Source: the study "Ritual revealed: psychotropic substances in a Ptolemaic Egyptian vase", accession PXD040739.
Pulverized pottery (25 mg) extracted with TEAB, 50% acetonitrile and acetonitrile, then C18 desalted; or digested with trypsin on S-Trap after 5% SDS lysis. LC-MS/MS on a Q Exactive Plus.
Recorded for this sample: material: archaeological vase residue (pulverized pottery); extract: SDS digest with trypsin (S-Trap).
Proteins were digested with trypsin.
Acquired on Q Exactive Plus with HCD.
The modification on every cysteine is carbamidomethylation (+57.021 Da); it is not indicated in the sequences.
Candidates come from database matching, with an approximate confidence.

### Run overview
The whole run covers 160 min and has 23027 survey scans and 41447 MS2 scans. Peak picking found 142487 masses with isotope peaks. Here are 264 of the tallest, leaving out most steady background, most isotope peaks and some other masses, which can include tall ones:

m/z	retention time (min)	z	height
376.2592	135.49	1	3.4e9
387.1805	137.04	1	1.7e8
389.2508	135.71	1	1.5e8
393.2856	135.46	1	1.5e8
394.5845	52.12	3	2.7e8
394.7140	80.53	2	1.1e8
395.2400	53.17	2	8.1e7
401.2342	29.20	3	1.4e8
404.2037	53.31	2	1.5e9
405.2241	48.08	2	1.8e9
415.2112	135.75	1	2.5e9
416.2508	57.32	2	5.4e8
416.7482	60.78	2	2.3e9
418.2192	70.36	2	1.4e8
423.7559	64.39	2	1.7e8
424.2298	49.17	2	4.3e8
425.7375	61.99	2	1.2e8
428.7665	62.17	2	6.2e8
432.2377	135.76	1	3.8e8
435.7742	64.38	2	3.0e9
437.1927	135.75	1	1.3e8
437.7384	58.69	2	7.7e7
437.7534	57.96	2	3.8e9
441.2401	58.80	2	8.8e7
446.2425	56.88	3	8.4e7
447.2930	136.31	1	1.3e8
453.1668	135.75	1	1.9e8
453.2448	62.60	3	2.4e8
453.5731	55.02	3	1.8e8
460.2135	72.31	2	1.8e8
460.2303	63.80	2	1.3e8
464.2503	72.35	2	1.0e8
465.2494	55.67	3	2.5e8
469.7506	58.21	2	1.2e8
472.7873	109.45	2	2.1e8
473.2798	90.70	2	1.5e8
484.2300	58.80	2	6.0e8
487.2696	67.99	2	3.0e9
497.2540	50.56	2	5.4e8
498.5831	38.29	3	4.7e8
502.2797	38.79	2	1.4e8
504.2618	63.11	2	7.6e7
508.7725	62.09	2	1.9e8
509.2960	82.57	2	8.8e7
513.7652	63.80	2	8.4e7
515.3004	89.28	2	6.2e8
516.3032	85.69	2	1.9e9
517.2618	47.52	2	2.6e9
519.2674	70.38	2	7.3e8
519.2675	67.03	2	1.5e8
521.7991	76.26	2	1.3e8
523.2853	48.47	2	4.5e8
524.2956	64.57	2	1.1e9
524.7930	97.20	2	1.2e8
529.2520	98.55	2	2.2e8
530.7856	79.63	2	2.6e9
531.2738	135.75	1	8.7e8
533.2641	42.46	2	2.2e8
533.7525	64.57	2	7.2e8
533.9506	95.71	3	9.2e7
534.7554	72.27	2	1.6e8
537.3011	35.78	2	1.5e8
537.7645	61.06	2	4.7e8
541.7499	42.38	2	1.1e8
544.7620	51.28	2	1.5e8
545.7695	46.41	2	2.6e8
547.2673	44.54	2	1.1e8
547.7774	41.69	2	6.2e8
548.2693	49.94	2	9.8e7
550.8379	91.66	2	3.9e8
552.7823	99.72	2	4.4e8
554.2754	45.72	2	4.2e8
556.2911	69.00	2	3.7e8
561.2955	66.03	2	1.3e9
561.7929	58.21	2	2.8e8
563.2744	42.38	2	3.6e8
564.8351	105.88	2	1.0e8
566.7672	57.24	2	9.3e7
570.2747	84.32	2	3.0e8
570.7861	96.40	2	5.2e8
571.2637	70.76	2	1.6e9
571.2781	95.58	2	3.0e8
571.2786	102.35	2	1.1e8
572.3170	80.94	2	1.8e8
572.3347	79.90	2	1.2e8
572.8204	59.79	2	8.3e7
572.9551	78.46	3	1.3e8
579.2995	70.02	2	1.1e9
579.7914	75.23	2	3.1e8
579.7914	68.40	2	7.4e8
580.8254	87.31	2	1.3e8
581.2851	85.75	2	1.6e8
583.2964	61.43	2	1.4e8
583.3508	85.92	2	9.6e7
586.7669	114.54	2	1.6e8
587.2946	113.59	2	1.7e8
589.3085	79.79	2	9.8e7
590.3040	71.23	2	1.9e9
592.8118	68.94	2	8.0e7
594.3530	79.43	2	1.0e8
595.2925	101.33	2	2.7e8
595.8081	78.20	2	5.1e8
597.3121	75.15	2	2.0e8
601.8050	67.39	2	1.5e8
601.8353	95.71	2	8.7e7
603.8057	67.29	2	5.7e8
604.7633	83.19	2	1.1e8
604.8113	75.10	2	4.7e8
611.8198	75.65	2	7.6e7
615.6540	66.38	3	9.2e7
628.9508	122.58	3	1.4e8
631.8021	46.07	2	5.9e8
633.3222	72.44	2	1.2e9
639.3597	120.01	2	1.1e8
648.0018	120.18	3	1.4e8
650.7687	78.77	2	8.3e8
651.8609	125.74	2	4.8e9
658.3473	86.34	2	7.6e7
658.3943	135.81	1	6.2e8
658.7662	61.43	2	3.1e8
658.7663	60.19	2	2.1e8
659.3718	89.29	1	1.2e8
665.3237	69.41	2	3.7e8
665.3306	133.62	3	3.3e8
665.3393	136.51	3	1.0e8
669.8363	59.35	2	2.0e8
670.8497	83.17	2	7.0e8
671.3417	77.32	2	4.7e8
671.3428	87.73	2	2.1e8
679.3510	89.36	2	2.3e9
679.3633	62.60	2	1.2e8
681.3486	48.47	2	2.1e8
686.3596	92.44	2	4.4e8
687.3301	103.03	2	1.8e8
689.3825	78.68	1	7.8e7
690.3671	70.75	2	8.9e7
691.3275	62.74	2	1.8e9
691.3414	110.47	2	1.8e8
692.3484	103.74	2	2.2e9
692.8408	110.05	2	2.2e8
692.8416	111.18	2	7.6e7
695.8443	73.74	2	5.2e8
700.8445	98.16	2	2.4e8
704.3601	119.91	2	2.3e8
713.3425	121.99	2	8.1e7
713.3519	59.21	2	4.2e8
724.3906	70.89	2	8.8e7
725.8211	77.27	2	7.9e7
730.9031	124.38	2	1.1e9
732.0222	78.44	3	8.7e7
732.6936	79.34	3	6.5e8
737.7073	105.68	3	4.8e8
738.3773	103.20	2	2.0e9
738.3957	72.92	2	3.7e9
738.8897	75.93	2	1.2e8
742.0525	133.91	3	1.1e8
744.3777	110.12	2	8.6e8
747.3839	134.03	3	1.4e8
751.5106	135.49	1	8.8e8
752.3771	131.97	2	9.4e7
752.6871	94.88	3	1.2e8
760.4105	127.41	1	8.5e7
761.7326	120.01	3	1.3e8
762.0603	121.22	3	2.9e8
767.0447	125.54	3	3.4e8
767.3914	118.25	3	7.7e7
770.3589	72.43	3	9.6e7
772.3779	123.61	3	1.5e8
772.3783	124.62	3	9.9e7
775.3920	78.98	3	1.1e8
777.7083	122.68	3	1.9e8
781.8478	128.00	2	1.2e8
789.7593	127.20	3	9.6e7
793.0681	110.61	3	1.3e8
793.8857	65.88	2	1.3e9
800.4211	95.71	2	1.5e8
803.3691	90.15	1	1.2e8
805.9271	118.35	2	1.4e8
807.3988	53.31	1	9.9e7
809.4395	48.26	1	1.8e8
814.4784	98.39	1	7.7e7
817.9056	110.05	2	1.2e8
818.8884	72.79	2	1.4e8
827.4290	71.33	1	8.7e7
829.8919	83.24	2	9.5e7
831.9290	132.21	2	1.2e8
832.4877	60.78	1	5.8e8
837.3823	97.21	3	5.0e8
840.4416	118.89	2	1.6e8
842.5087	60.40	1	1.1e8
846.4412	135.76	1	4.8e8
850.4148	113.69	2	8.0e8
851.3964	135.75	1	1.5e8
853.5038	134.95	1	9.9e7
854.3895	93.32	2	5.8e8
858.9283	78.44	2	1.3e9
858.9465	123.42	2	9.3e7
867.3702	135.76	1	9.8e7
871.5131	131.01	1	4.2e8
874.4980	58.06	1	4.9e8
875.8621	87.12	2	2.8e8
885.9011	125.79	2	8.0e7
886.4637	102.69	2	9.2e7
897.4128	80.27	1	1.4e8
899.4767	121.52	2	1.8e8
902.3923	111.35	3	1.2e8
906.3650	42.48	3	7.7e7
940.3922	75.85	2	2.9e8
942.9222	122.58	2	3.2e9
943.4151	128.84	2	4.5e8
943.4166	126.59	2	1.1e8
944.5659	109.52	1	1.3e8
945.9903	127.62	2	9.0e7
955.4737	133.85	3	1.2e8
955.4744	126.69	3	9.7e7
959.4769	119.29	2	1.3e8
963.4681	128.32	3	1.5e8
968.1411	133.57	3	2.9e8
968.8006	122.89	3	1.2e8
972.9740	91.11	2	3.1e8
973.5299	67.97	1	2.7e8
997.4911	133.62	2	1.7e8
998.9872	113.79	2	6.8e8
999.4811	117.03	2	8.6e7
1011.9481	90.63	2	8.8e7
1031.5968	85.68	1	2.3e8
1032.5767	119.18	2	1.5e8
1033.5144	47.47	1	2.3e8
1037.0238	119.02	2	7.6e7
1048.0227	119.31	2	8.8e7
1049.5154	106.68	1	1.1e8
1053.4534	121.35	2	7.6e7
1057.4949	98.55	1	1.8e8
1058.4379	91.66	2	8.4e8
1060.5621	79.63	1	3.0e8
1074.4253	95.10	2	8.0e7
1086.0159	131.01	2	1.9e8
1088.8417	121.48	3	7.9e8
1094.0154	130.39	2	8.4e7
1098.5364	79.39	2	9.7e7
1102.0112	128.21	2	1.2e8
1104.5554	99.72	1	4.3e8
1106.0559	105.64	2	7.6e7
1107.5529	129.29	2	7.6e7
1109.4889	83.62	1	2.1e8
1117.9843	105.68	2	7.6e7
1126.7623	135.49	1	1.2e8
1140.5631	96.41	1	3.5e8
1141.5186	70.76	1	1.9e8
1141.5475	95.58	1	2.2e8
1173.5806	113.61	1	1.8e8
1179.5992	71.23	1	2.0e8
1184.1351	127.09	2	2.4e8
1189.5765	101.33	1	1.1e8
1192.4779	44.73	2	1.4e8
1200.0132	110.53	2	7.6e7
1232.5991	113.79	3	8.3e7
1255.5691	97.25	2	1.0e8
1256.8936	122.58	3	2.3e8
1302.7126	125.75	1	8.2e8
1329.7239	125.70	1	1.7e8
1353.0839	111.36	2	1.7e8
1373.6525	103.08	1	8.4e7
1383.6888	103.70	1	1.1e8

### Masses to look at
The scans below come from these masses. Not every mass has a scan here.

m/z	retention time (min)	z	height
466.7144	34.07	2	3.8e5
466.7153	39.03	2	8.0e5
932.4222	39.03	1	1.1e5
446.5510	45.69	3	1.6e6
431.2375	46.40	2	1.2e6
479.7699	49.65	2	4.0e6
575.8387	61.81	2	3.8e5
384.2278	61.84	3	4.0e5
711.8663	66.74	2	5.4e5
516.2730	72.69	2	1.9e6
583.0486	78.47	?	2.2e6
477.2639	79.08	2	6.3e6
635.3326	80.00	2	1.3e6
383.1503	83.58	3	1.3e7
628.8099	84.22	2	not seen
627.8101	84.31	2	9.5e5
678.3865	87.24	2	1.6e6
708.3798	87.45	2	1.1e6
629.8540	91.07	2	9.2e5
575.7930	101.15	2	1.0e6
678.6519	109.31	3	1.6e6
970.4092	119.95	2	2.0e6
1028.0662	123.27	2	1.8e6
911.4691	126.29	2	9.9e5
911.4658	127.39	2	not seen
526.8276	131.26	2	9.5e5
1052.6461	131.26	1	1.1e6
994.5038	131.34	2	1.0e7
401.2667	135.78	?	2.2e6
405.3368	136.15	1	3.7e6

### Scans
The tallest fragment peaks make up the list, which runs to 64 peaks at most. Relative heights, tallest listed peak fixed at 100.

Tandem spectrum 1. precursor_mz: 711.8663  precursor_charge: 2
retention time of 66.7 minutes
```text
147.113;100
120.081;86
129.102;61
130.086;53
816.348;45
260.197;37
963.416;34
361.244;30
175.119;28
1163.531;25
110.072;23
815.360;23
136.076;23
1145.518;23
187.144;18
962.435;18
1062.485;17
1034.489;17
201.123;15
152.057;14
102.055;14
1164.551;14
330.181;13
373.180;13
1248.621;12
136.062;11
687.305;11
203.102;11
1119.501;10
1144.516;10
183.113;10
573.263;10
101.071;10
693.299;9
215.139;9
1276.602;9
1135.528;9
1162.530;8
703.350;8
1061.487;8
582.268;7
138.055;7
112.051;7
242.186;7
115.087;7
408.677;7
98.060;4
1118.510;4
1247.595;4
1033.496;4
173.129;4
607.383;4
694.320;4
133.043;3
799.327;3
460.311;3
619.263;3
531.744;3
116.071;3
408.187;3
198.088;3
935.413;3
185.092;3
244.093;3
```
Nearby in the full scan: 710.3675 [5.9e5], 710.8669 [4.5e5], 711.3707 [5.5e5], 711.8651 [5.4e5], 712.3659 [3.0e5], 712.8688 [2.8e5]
Proposed peptide: RTN(+0.98)AENEFVTIK, confident, 98%
Fragment annotation:
- 102.06: imm E
- 120.08: imm F
- 129.10: y1-H2O
- 130.09: y1-NH3
- 147.11: y1
- 173.13: internal VT-CO
- 183.11: internal VT-H2O
- 187.14: internal TI-CO
- 201.12: internal VT
- 215.14: internal TI
- 242.19: y2-H2O
- 244.09: internal EN
- 260.20: y2
- 361.24: y3
- 373.18: b3
- 408.68: b7++
- 460.31: y4
- 531.74: b9++
- 573.26: b5
- 582.27: b10++
- 607.38: y5
- 687.31: b6
- 703.35: parent-NH3++
- 799.33: b7-NH3
- 816.35: b7
- 963.42: b8
- 1034.49: a9
- 1062.49: b9
- 1145.52: b10-H2O
- 1163.53: b10
- 1248.62: y11-H2O
- 1276.60: b11

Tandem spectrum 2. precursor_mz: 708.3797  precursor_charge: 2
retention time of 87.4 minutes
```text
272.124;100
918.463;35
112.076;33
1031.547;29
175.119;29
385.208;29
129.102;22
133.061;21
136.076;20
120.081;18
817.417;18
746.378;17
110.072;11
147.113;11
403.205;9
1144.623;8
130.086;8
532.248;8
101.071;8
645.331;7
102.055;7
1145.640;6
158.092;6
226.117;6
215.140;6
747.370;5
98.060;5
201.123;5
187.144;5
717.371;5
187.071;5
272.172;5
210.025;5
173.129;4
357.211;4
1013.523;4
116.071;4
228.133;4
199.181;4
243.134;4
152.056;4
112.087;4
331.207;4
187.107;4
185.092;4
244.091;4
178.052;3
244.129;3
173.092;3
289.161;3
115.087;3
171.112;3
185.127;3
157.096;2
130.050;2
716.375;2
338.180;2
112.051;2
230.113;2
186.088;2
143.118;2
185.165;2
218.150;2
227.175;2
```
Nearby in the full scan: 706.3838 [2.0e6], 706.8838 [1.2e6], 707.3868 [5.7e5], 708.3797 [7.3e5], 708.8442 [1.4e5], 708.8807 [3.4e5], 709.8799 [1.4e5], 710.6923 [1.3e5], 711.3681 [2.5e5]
Proposed peptide: DK(+27.99)ILTATIENNR, leaning, 65% or (+27.99)-DKILTATIENNR, doubtful, 20%
These differ only in where the modification sits.
Fragment annotation (top candidate):
- 102.06: imm E
- 112.09: imm R-NH3
- 158.09: y1-NH3
- 173.09: internal TA
- 175.12: y1
- 187.14: internal LT-CO
- 199.18: internal IL-CO
- 215.14: internal LT
- 227.18: internal IL
- 243.13: internal IE
- 244.09: internal EN
- 244.13: a2
- 272.12: b2
- 289.16: y2
- 357.21: a3
- 385.21: b3
- 403.21: y3
- 532.25: y4
- 645.33: y5
- 746.38: y6
- 817.42: y7
- 918.46: y8
- 1031.55: y9
- 1144.62: y10

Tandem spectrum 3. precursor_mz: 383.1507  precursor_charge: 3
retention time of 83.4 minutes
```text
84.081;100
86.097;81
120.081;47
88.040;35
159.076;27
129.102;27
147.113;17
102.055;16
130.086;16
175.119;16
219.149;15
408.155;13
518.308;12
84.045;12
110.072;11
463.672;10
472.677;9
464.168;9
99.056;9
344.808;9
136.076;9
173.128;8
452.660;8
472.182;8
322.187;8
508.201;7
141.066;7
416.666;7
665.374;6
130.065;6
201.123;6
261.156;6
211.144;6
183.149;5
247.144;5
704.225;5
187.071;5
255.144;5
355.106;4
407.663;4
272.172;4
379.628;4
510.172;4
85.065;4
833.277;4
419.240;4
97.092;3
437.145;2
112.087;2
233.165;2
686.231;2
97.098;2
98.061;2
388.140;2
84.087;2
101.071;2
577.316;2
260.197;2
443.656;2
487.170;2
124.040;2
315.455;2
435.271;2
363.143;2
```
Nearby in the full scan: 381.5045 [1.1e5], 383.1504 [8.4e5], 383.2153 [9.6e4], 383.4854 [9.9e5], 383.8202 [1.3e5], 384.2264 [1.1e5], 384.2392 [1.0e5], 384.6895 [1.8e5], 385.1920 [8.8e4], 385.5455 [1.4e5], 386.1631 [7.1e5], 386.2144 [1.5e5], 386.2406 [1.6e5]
Proposed peptide: no reliable match

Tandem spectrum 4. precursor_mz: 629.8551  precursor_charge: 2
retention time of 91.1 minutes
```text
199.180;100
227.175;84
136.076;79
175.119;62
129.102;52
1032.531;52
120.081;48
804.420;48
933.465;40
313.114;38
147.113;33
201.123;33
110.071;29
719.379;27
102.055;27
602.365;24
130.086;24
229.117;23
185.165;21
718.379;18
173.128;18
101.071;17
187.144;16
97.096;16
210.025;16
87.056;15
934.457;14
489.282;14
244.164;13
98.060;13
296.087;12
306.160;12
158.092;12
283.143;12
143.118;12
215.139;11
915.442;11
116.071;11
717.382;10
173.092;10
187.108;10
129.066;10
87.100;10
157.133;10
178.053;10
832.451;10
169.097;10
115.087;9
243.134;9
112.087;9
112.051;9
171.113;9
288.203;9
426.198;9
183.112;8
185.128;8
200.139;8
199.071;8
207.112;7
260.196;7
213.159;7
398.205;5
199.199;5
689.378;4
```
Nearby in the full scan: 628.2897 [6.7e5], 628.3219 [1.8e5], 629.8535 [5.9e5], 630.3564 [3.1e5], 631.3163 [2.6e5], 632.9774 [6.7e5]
Proposed peptide: LLVESDINSIR, confident, 99%
Fragment annotation:
- 87.06: imm N
- 102.06: imm E
- 112.09: imm R-NH3
- 158.09: y1-NH3
- 175.12: y1
- 199.18: a2
- 227.18: b2
- 288.20: y2
- 489.28: y4
- 602.37: y5
- 717.38: y6
- 804.42: y7
- 933.47: y8
- 1032.53: y9

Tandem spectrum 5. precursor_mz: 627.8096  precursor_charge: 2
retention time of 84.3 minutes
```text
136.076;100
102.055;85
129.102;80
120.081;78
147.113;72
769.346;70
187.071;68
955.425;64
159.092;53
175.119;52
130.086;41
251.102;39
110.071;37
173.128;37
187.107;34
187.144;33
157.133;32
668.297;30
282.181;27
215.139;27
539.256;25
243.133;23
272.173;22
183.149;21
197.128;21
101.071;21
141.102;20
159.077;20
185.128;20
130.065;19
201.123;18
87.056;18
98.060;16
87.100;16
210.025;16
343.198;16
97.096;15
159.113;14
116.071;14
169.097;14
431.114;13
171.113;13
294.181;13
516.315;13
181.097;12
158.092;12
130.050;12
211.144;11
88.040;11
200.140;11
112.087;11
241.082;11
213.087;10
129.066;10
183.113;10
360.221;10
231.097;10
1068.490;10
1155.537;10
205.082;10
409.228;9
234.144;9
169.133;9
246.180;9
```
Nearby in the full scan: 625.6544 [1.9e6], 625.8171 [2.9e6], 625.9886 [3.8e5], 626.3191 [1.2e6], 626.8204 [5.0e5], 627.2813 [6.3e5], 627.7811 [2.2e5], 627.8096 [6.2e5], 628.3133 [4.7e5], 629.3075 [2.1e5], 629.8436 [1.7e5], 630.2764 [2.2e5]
Proposed peptide: VSIWTESYGGR, confident, 99%
Fragment annotation:
- 102.06: imm E
- 112.09: imm R-NH3
- 136.08: imm Y
- 158.09: y1-NH3
- 159.09: imm W
- 159.11: a2
- 169.10: b2-H2O
- 175.12: y1
- 187.11: b2
- 282.18: b3-H2O
- 539.26: y5
- 668.30: y6
- 769.35: y7
- 955.43: y8
- 1155.54: y10

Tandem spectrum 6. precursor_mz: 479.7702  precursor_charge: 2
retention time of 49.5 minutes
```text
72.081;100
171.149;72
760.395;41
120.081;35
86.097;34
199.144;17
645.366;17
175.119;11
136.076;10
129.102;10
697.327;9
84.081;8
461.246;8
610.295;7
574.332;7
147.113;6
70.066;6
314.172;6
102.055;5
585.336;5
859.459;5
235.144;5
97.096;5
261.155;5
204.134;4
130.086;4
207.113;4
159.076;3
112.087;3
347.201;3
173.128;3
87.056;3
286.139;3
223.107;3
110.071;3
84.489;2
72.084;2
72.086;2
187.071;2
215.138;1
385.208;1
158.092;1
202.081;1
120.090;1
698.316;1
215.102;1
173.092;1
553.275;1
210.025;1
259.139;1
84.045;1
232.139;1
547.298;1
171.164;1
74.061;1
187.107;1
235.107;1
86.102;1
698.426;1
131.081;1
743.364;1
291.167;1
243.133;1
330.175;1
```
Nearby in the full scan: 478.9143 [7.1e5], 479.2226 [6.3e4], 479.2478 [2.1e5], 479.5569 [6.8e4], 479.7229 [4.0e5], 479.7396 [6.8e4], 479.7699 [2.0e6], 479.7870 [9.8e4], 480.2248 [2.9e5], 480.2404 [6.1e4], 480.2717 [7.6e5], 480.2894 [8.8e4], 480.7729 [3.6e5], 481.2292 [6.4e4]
Proposed peptide: VVDALNATR, confident, 99%
Fragment annotation:
- 72.08: imm V
- 74.06: imm T
- 86.10: imm L/I
- 87.06: imm N
- 112.09: imm R-NH3
- 158.09: y1-NH3
- 159.08: internal DA-CO
- 171.15: a2
- 173.09: internal AT
- 175.12: y1
- 187.07: internal DA
- 187.11: internal VD-CO
- 199.14: b2
- 215.10: internal VD
- 259.14: y2-NH3
- 286.14: internal VDA
- 314.17: b3
- 330.18: y3-NH3
- 347.20: y3
- 385.21: b4
- 461.25: y4
- 574.33: y5
- 645.37: y6
- 743.36: y7-NH3
- 760.40: y7
- 859.46: y8

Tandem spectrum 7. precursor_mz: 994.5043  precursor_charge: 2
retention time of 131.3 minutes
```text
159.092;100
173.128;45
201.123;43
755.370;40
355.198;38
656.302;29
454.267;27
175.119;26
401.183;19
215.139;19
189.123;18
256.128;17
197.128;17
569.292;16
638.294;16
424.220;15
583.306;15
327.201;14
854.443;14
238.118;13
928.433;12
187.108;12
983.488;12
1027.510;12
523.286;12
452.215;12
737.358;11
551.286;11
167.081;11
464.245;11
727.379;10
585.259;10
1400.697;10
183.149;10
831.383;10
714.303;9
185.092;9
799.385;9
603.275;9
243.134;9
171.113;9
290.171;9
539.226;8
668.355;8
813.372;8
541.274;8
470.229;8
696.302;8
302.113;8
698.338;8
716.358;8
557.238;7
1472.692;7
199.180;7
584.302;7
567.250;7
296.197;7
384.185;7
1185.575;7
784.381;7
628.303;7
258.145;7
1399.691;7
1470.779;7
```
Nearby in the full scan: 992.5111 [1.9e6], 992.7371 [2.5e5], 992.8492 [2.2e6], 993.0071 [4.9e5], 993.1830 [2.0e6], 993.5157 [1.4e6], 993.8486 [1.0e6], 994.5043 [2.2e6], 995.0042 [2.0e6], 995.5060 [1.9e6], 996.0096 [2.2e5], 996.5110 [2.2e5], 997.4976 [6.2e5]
Proposed peptide: VDWPSAVVEGGSSGSGLLTVA, fairly confident, 90%
Fragment annotation:
- 159.09: imm W
- 171.11: y2-H2O
- 187.11: a2
- 189.12: y2
- 238.12: internal PSA-H2O
- 256.13: internal PSA
- 258.15: internal SAV
- 290.17: y3
- 355.20: internal PSAV
- 401.18: b3
- 454.27: internal PSAVV
- 567.25: b5-H2O
- 583.31: internal PSAVVE
- 585.26: b5
- 638.29: b6-H2O
- 656.30: b6
- 727.38: a7
- 737.36: b7-H2O
- 755.37: b7
- 854.44: b8
- 983.49: b9
- 1472.69: b16

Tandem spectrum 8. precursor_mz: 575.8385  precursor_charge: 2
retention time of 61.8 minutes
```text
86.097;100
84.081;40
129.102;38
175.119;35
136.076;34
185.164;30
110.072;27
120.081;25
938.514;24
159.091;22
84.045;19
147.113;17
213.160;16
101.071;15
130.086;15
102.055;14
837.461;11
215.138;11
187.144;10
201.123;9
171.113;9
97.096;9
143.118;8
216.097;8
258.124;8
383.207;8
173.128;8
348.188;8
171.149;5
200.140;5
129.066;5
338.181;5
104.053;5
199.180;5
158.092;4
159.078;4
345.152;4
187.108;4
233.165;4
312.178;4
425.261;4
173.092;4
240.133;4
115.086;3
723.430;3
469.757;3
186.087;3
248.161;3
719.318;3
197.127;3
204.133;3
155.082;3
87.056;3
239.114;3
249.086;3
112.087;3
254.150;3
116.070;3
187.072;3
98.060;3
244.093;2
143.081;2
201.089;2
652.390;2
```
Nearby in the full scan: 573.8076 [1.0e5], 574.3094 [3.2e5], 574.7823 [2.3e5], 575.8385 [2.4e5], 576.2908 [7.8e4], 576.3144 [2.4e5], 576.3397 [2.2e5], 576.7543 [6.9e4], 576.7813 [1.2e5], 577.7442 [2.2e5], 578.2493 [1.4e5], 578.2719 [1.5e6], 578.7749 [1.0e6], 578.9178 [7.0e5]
Proposed peptide: VLTGGANILHR, confident, 99%
Fragment annotation:
- 86.10: imm L/I
- 87.06: imm N
- 110.07: imm H
- 112.09: imm R-NH3
- 158.09: y1-NH3
- 175.12: y1
- 185.16: a2
- 186.09: internal GGA
- 213.16: b2
- 216.10: internal TGG
- 312.18: y2
- 425.26: y3
- 469.76: y9++
- 652.39: y5
- 723.43: y6
- 837.46: y8
- 938.51: y9

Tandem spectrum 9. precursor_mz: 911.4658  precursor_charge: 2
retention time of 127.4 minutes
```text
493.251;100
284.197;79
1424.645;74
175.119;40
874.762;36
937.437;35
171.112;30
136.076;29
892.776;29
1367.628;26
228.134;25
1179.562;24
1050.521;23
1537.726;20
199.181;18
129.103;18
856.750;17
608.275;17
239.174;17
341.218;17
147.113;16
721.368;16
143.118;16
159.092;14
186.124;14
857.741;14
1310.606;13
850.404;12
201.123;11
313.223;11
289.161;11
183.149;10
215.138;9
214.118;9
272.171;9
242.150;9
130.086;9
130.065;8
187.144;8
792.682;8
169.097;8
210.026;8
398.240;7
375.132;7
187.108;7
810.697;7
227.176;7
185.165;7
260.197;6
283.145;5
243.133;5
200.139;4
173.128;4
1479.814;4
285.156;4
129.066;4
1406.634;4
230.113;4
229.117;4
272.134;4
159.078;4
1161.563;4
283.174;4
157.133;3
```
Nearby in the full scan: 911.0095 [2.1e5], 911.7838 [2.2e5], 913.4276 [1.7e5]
Proposed peptide: GLIIGGMELSEIDGFNR selected as M+1, confident, 99%
Fragment annotation:
- 143.12: a2
- 171.11: b2
- 173.13: internal LS-CO
- 175.12: y1
- 199.18: internal LI-CO
- 201.12: internal LS
- 215.14: internal EL-CO
- 227.18: internal LI
- 228.13: internal IGG
- 229.12: internal ID
- 243.13: internal EL
- 272.13: y2-NH3
- 284.20: b3
- 289.16: y2
- 341.22: internal IIGG
- 375.13: internal GGME
- 493.25: y4
- 608.28: y5
- 721.37: y6
- 850.40: y7
- 937.44: y8
- 1050.52: y9
- 1161.56: y10-H2O
- 1179.56: y10
- 1310.61: y11
- 1367.63: y12
- 1406.63: y13-H2O
- 1424.65: y13
- 1537.73: y14

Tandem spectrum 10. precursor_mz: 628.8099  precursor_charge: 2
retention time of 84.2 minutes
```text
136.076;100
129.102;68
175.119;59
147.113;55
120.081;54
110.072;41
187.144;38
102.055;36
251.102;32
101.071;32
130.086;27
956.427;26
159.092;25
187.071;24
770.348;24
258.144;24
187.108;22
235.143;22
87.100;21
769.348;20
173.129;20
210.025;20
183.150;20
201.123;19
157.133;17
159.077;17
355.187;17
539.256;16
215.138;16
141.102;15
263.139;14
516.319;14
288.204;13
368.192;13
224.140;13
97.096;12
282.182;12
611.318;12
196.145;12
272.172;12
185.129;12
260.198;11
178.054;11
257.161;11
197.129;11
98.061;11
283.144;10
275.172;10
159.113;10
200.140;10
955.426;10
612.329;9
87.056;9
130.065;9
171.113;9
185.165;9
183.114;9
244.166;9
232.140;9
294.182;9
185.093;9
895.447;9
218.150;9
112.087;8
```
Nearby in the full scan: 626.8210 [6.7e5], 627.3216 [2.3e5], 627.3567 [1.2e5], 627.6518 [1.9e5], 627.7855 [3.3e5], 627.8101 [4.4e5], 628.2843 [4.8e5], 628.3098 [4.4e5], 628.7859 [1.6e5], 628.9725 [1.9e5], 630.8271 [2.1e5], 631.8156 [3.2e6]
Proposed peptide: VSIWTESYGGR selected as M+2, leaning, 80%
Fragment annotation:
- 102.06: imm E
- 112.09: imm R-NH3
- 136.08: imm Y
- 159.09: imm W
- 159.11: a2
- 175.12: y1
- 187.11: b2
- 232.14: y2
- 282.18: b3-H2O
- 539.26: y5
- 769.35: y7
- 770.35: y7 iso1
- 955.43: y8
- 956.43: y8 iso1

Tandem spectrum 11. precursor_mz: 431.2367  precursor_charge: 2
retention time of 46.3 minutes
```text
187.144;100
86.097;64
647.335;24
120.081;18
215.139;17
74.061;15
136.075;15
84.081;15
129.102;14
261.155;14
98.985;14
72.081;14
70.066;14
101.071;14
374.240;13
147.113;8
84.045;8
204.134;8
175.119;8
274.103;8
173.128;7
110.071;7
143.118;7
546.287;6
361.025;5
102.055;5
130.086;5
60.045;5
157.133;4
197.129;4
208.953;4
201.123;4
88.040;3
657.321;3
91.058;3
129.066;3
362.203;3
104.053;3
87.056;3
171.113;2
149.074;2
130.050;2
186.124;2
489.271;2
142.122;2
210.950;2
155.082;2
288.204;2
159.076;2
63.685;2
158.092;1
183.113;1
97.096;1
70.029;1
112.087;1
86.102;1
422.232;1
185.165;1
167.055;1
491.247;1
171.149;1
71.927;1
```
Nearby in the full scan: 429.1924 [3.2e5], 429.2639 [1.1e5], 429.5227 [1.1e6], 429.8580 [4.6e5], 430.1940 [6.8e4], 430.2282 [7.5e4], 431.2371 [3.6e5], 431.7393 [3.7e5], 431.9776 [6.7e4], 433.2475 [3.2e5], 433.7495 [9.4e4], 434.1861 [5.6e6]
Proposed peptide: TLTGDLGGK, confident, 99%
Fragment annotation:
- 74.06: a1
- 84.08: imm K-NH3
- 86.10: imm L/I
- 88.04: imm D
- 129.10: y1-H2O
- 130.09: y1-NH3
- 143.12: internal LG-CO
- 147.11: y1
- 159.08: internal TG
- 171.11: internal LG
- 186.12: y2-H2O
- 187.14: a2
- 197.13: b2-H2O
- 204.13: y2
- 215.14: b2
- 261.16: y3
- 274.10: internal TGD
- 374.24: y4
- 422.23: parent-H2O++
- 489.27: y5
- 546.29: y6
- 647.34: y7

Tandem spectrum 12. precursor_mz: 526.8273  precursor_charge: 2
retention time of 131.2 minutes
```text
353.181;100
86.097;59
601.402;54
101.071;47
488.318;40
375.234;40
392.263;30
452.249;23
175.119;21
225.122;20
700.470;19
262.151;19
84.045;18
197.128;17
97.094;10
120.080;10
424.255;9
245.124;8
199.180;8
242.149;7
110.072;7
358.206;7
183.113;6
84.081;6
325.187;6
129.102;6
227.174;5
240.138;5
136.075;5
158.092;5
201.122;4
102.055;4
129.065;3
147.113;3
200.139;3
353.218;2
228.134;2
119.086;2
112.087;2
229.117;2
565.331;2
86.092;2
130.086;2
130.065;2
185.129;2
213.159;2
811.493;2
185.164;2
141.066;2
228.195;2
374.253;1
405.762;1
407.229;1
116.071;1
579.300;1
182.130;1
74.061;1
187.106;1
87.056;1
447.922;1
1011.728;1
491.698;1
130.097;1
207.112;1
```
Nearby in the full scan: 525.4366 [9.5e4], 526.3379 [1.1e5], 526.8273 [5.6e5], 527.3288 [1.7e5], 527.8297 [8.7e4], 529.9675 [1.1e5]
Proposed peptide: (-17.03)-QLQVLILSR, confident, 99%
Fragment annotation:
- 84.05: a1
- 86.10: imm L/I
- 101.07: imm Q
- 112.09: imm R-NH3
- 158.09: y1-NH3
- 175.12: y1
- 183.11: internal LS-H2O
- 185.16: internal VL-CO
- 197.13: a2
- 199.18: internal LI-CO
- 200.14: internal QV-CO
- 201.12: internal LS
- 207.11: b2-H2O
- 213.16: internal VL
- 225.12: b2
- 227.17: internal LI
- 228.13: internal QV
- 242.15: internal LQ
- 245.12: y2-NH3
- 262.15: y2
- 325.19: a3
- 353.18: b3
- 358.21: y3-NH3
- 375.23: y3
- 405.76: y7-H2O++
- 424.26: a4
- 452.25: b4
- 488.32: y4
- 565.33: b5
- 601.40: y5
- 700.47: y6

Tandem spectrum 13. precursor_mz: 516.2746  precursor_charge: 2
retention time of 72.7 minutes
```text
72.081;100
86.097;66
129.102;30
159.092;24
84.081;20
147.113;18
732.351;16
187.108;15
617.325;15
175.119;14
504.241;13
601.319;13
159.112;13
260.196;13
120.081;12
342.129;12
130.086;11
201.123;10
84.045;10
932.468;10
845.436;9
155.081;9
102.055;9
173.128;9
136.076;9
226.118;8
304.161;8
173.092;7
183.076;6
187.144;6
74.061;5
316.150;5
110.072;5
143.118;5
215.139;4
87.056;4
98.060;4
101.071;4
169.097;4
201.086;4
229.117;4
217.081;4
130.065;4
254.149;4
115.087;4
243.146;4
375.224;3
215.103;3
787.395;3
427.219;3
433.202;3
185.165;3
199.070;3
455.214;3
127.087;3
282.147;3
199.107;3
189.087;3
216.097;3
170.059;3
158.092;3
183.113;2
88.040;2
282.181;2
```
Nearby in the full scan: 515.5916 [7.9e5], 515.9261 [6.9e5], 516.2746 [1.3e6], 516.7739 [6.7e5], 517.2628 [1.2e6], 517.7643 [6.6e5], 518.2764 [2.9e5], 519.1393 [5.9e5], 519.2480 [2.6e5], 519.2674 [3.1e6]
Proposed peptide: VSLDEALQ(+0.98)R, confident, 99%
Fragment annotation:
- 72.08: imm V
- 84.05: imm E-H2O
- 86.10: imm L/I
- 88.04: imm D
- 102.06: imm E
- 158.09: y1-NH3
- 159.11: a2
- 169.10: b2-H2O
- 173.09: internal EA-CO
- 173.13: internal SL-CO
- 175.12: y1
- 183.08: internal EA-H2O
- 183.11: internal SL-H2O
- 187.11: b2
- 201.09: internal EA
- 201.12: internal SL
- 229.12: internal LD
- 282.18: b3-H2O
- 304.16: y2
- 316.15: internal SLD
- 617.33: y5
- 732.35: y6
- 845.44: y7
- 932.47: y8

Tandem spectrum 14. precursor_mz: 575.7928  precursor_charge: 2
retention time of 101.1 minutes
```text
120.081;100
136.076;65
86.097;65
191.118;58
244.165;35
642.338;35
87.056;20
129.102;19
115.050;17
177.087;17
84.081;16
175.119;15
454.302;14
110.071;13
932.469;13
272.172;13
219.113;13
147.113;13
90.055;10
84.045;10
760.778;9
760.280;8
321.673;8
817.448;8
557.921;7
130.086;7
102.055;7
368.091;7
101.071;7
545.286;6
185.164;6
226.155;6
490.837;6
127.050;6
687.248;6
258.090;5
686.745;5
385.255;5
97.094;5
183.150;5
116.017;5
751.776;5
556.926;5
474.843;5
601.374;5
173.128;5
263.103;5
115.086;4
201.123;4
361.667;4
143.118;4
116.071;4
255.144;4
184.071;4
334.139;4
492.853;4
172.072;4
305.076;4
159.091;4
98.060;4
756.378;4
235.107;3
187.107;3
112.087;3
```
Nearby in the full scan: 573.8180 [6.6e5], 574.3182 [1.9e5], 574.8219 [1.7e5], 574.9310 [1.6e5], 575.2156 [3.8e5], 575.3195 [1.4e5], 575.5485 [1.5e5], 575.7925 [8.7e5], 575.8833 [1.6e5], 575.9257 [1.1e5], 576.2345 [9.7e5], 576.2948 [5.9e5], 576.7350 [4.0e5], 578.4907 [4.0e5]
Proposed peptide: AFDSEFPLPK, confident, 99%
Fragment annotation:
- 84.05: imm E-H2O
- 84.08: imm K-NH3
- 86.10: imm L/I
- 102.06: imm E
- 120.08: imm F
- 129.10: y1-H2O
- 130.09: y1-NH3
- 147.11: y1
- 191.12: a2
- 219.11: b2
- 226.16: y2-H2O
- 235.11: internal FD-CO
- 244.17: y2
- 263.10: internal FD
- 334.14: b3
- 454.30: y4
- 601.37: y5
- 817.45: y7
- 932.47: y8

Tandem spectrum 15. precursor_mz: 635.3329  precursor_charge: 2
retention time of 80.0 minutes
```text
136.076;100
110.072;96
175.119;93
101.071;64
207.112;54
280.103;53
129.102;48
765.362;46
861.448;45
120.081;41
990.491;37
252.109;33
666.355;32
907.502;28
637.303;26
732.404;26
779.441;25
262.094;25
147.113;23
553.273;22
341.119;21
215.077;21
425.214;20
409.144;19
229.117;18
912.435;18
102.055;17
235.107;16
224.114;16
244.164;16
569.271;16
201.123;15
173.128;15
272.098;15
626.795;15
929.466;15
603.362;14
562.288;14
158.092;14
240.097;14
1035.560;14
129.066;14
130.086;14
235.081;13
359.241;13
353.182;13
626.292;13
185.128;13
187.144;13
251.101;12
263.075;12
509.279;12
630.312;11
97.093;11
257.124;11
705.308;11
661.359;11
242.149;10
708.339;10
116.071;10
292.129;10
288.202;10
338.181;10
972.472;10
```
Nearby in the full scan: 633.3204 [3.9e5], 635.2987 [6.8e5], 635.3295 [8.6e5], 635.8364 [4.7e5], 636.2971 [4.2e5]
Proposed peptide: AYQQLLQSYR, confident, 99%
Fragment annotation:
- 101.07: imm Q
- 136.08: imm Y
- 158.09: y1-NH3
- 175.12: y1
- 207.11: a2
- 235.11: b2
- 338.18: y2
- 425.21: y3
- 509.28: y8-H2O++
- 553.27: y4
- 666.36: y5
- 779.44: y6
- 907.50: y7
- 1035.56: y8

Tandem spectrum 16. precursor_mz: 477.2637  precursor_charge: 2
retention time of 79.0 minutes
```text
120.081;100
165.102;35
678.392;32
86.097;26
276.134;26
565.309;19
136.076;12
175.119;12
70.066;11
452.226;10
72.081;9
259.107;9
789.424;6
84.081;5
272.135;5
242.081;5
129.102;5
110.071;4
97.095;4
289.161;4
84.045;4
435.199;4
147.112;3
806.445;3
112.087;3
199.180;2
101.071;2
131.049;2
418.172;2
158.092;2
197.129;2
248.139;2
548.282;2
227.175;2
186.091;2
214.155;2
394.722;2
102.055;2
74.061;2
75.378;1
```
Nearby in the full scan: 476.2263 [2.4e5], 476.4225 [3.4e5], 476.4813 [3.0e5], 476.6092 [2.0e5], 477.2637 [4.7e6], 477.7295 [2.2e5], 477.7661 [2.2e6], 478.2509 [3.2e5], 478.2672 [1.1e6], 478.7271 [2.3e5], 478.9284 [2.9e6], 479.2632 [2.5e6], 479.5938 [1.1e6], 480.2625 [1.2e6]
Proposed peptide: FQILYNR, confident, 99%
Fragment annotation:
- 84.05: imm Q-NH3
- 86.10: imm L/I
- 101.07: imm Q
- 112.09: imm R-NH3
- 120.08: imm F
- 136.08: imm Y
- 158.09: y1-NH3
- 175.12: y1
- 199.18: internal IL-CO
- 227.18: internal IL
- 248.14: a2
- 259.11: b2-NH3
- 272.14: y2-NH3
- 276.13: b2
- 289.16: y2
- 435.20: y3-NH3
- 452.23: y3
- 548.28: y4-NH3
- 565.31: y4
- 678.39: y5
- 789.42: y6-NH3
- 806.45: y6

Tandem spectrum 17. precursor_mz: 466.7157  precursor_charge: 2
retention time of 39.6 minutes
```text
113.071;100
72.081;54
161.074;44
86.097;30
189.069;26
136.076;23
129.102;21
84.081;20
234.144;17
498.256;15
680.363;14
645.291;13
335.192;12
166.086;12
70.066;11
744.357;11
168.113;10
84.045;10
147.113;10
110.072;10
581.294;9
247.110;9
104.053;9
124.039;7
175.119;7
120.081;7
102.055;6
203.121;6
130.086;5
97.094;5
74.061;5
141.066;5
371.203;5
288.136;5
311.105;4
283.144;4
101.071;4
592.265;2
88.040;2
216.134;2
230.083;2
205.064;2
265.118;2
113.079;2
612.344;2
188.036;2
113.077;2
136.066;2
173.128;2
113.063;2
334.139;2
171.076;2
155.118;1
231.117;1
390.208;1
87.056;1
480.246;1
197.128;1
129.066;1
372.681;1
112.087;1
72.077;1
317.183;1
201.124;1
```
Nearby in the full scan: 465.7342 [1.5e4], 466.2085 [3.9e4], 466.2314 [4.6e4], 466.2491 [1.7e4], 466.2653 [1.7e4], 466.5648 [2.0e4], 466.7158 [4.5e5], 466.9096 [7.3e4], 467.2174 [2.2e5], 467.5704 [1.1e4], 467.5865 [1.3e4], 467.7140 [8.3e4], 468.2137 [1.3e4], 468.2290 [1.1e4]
Proposed peptide: GMVM(+15.99)YTSK, confident, 99%
Fragment annotation:
- 72.08: imm V
- 74.06: imm T
- 84.08: imm K-NH3
- 104.05: imm M
- 129.10: y1-H2O
- 130.09: y1-NH3
- 136.08: imm Y
- 147.11: y1
- 161.07: a2
- 189.07: b2
- 203.12: internal MV-CO
- 216.13: y2-H2O
- 231.12: internal MV
- 234.14: y2
- 247.11: internal VM(+15.99)
- 265.12: internal YT
- 288.14: b3
- 311.11: internal M(+15.99)Y
- 317.18: y3-H2O
- 335.19: y3
- 372.68: y6++
- 480.25: y4-H2O
- 498.26: y4
- 581.29: y5-CH4SO
- 645.29: y5
- 680.36: y6-CH4SO
- 744.36: y6

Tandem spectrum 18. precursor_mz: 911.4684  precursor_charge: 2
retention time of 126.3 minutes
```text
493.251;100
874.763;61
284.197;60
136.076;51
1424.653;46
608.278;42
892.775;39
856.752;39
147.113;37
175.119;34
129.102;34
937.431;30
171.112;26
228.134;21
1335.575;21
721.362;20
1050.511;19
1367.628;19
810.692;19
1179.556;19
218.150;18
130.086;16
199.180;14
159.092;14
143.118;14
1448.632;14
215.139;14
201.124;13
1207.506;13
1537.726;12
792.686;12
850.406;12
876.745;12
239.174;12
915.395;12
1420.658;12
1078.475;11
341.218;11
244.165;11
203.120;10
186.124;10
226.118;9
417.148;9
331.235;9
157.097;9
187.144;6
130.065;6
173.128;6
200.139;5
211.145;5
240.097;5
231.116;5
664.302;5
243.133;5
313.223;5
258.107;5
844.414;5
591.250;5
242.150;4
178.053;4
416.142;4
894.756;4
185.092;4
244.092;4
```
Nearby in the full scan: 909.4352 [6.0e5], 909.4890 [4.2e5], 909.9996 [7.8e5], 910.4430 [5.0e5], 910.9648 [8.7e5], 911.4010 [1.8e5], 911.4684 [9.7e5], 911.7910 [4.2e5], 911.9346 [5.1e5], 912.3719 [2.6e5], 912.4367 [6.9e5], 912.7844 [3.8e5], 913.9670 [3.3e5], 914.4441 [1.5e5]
Proposed peptide: GLIIGGMELSEIDGFNR selected as M+1, confident, 99%
Fragment annotation:
- 143.12: a2
- 171.11: b2
- 173.13: internal LS-CO
- 175.12: y1
- 201.12: internal LS
- 215.14: internal EL-CO
- 228.13: internal IGG
- 243.13: internal EL
- 284.20: b3
- 341.22: internal IIGG
- 493.25: y4
- 591.25: y5-NH3
- 608.28: y5
- 721.36: y6
- 850.41: y7
- 937.43: y8
- 1050.51: y9
- 1179.56: y10
- 1367.63: y12
- 1424.65: y13
- 1537.73: y14

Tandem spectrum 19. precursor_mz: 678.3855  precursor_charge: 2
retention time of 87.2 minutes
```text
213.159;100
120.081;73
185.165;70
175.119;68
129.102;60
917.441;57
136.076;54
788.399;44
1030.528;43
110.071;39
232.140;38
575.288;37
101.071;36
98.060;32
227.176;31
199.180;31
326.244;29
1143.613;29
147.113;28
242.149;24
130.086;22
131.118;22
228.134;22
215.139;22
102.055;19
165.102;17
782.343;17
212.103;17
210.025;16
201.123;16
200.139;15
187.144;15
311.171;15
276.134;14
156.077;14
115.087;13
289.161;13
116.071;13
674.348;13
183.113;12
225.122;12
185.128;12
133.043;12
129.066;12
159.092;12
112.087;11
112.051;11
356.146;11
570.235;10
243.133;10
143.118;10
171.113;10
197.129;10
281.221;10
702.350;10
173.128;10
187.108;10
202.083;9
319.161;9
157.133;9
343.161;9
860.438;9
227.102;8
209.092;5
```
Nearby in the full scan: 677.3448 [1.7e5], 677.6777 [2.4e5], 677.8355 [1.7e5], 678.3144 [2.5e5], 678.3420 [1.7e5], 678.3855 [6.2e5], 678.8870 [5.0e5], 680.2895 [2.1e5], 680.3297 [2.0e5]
Proposed peptide: VLLLENVNQTGR, confident, 99%
Fragment annotation:
- 101.07: imm Q
- 102.06: imm E
- 112.09: imm R-NH3
- 175.12: y1
- 185.17: a2
- 213.16: b2
- 232.14: y2
- 326.24: b3
- 343.16: internal ENV
- 575.29: y5
- 788.40: y7
- 917.44: y8
- 1030.53: y9
- 1143.61: y10

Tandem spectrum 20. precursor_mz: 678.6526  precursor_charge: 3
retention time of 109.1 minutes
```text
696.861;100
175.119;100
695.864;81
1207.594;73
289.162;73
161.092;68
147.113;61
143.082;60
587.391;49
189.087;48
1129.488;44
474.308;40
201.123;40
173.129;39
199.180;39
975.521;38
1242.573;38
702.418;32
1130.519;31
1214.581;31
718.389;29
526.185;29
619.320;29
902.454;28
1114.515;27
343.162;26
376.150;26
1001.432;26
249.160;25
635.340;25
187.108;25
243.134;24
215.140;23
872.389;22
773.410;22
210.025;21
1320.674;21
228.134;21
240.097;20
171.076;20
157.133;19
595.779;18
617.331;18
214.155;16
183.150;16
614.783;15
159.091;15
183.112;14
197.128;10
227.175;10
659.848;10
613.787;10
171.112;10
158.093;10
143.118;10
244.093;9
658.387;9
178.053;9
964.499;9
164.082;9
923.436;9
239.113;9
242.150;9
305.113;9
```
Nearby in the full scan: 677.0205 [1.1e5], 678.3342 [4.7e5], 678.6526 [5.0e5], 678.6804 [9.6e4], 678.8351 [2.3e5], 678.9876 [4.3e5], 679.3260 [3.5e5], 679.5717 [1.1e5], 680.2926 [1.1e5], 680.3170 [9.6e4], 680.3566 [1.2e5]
Proposed peptide: STN(+0.98)GDTHLGGEDFDISLVR, fairly confident, 90%
Fragment annotation:
- 158.09: y1-NH3
- 161.09: a2
- 171.08: b2-H2O
- 175.12: y1
- 189.09: b2
- 228.13: internal LGG
- 244.09: internal GGE
- 474.31: y4
- 587.39: y5
- 595.78: y11-NH3++
- 702.42: y6
- 923.44: y17++
- 964.50: y8
- 1207.59: y11
- 1320.67: y12

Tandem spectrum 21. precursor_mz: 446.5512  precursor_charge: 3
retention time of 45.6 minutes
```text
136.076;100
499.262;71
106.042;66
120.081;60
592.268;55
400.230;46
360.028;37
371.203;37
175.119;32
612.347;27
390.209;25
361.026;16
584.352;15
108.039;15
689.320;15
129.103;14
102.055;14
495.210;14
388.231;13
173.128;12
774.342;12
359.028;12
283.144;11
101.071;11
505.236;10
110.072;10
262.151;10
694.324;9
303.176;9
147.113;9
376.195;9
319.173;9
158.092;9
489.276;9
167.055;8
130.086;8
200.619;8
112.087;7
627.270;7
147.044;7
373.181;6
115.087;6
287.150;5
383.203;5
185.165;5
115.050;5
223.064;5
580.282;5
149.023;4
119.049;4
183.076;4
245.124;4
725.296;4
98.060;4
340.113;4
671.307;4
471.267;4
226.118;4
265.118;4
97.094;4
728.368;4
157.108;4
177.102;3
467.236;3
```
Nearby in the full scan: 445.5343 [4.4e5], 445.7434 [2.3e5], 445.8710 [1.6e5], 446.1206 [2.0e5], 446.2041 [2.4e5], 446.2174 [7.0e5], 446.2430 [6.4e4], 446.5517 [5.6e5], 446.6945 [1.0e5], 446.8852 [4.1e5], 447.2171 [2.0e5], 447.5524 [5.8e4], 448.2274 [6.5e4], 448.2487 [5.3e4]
Proposed peptide: YFRPEEDPGAR selected as M+1, tentative, 50%
Fragment annotation:
- 102.06: imm E
- 112.09: imm R-NH3
- 120.08: imm F
- 136.08: imm Y
- 157.11: y1-H2O
- 158.09: y1-NH3
- 175.12: y1
- 200.62: y4++
- 226.12: internal PGA
- 283.14: a2
- 303.18: y3
- 383.20: y4-NH3
- 400.23: y4
- 467.24: b3
- 505.24: y9-NH3++
- 627.27: y6-NH3

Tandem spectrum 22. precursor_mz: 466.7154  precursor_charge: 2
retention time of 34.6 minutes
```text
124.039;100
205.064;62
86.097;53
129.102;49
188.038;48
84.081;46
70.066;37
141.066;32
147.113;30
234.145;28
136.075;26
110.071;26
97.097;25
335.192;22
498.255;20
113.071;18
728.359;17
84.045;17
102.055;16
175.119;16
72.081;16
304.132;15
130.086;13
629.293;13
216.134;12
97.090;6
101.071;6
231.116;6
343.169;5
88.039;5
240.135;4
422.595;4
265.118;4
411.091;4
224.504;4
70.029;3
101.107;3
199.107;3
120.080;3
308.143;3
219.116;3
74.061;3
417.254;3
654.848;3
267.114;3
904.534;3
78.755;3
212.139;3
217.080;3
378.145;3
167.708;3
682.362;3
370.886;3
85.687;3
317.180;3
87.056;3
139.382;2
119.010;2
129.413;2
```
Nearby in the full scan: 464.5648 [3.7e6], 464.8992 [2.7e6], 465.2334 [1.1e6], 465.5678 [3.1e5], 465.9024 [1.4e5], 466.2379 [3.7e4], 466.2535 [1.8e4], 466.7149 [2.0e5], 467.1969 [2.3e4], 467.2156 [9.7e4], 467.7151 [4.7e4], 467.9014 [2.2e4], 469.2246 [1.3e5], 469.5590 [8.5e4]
The same precursor as scan 17, but 5 min earlier. A modification may sit on another residue here, which would move the fragments between the two sites. The peaks in common include that scan's y1, y2, y3 and y4.
Proposed peptide: GM(+15.99)VMYTSK, confident, 99%
Fragment annotation:
- 72.08: imm V
- 74.06: imm T
- 84.08: imm K-NH3
- 101.11: imm K
- 129.10: y1-H2O
- 130.09: y1-NH3
- 136.08: imm Y
- 141.07: b2-CH4SO
- 147.11: y1
- 205.06: b2
- 216.13: y2-H2O
- 234.15: y2
- 240.14: b3-CH4SO
- 304.13: b3
- 317.18: y3-H2O
- 335.19: y3
- 498.26: y4
- 629.29: y5
- 728.36: y6

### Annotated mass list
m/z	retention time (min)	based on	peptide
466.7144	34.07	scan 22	GM(+15.99)VMYTSK
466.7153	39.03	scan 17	GMVM(+15.99)YTSK
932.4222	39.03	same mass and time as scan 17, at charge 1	GMVM(+15.99)YTSK
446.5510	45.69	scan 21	YFRPEEDPGAR selected as M+1 (only a guess)
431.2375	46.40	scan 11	TLTGDLGGK
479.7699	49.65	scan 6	VVDALNATR
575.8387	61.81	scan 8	VLTGGANILHR
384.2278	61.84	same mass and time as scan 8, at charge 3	VLTGGANILHR
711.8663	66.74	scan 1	RTN(+0.98)AENEFVTIK
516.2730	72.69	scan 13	VSLDEALQ(+0.98)R
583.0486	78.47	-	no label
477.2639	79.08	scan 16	FQILYNR
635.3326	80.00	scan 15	AYQQLLQSYR
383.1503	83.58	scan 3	no label
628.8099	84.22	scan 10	VSIWTESYGGR selected as M+2 (uncertain)
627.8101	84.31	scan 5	VSIWTESYGGR
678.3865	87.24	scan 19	VLLLENVNQTGR
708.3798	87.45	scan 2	DK(+27.99)ILTATIENNR (site uncertain)
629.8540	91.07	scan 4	LLVESDINSIR
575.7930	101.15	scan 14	AFDSEFPLPK
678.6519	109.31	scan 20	STN(+0.98)GDTHLGGEDFDISLVR
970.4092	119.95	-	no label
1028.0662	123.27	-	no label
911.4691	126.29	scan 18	GLIIGGMELSEIDGFNR selected as M+1
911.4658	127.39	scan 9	GLIIGGMELSEIDGFNR selected as M+1
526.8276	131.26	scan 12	(-17.03)-QLQVLILSR
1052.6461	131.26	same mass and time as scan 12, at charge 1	(-17.03)-QLQVLILSR
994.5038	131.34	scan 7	VDWPSAVVEGGSSGSGLLTVA
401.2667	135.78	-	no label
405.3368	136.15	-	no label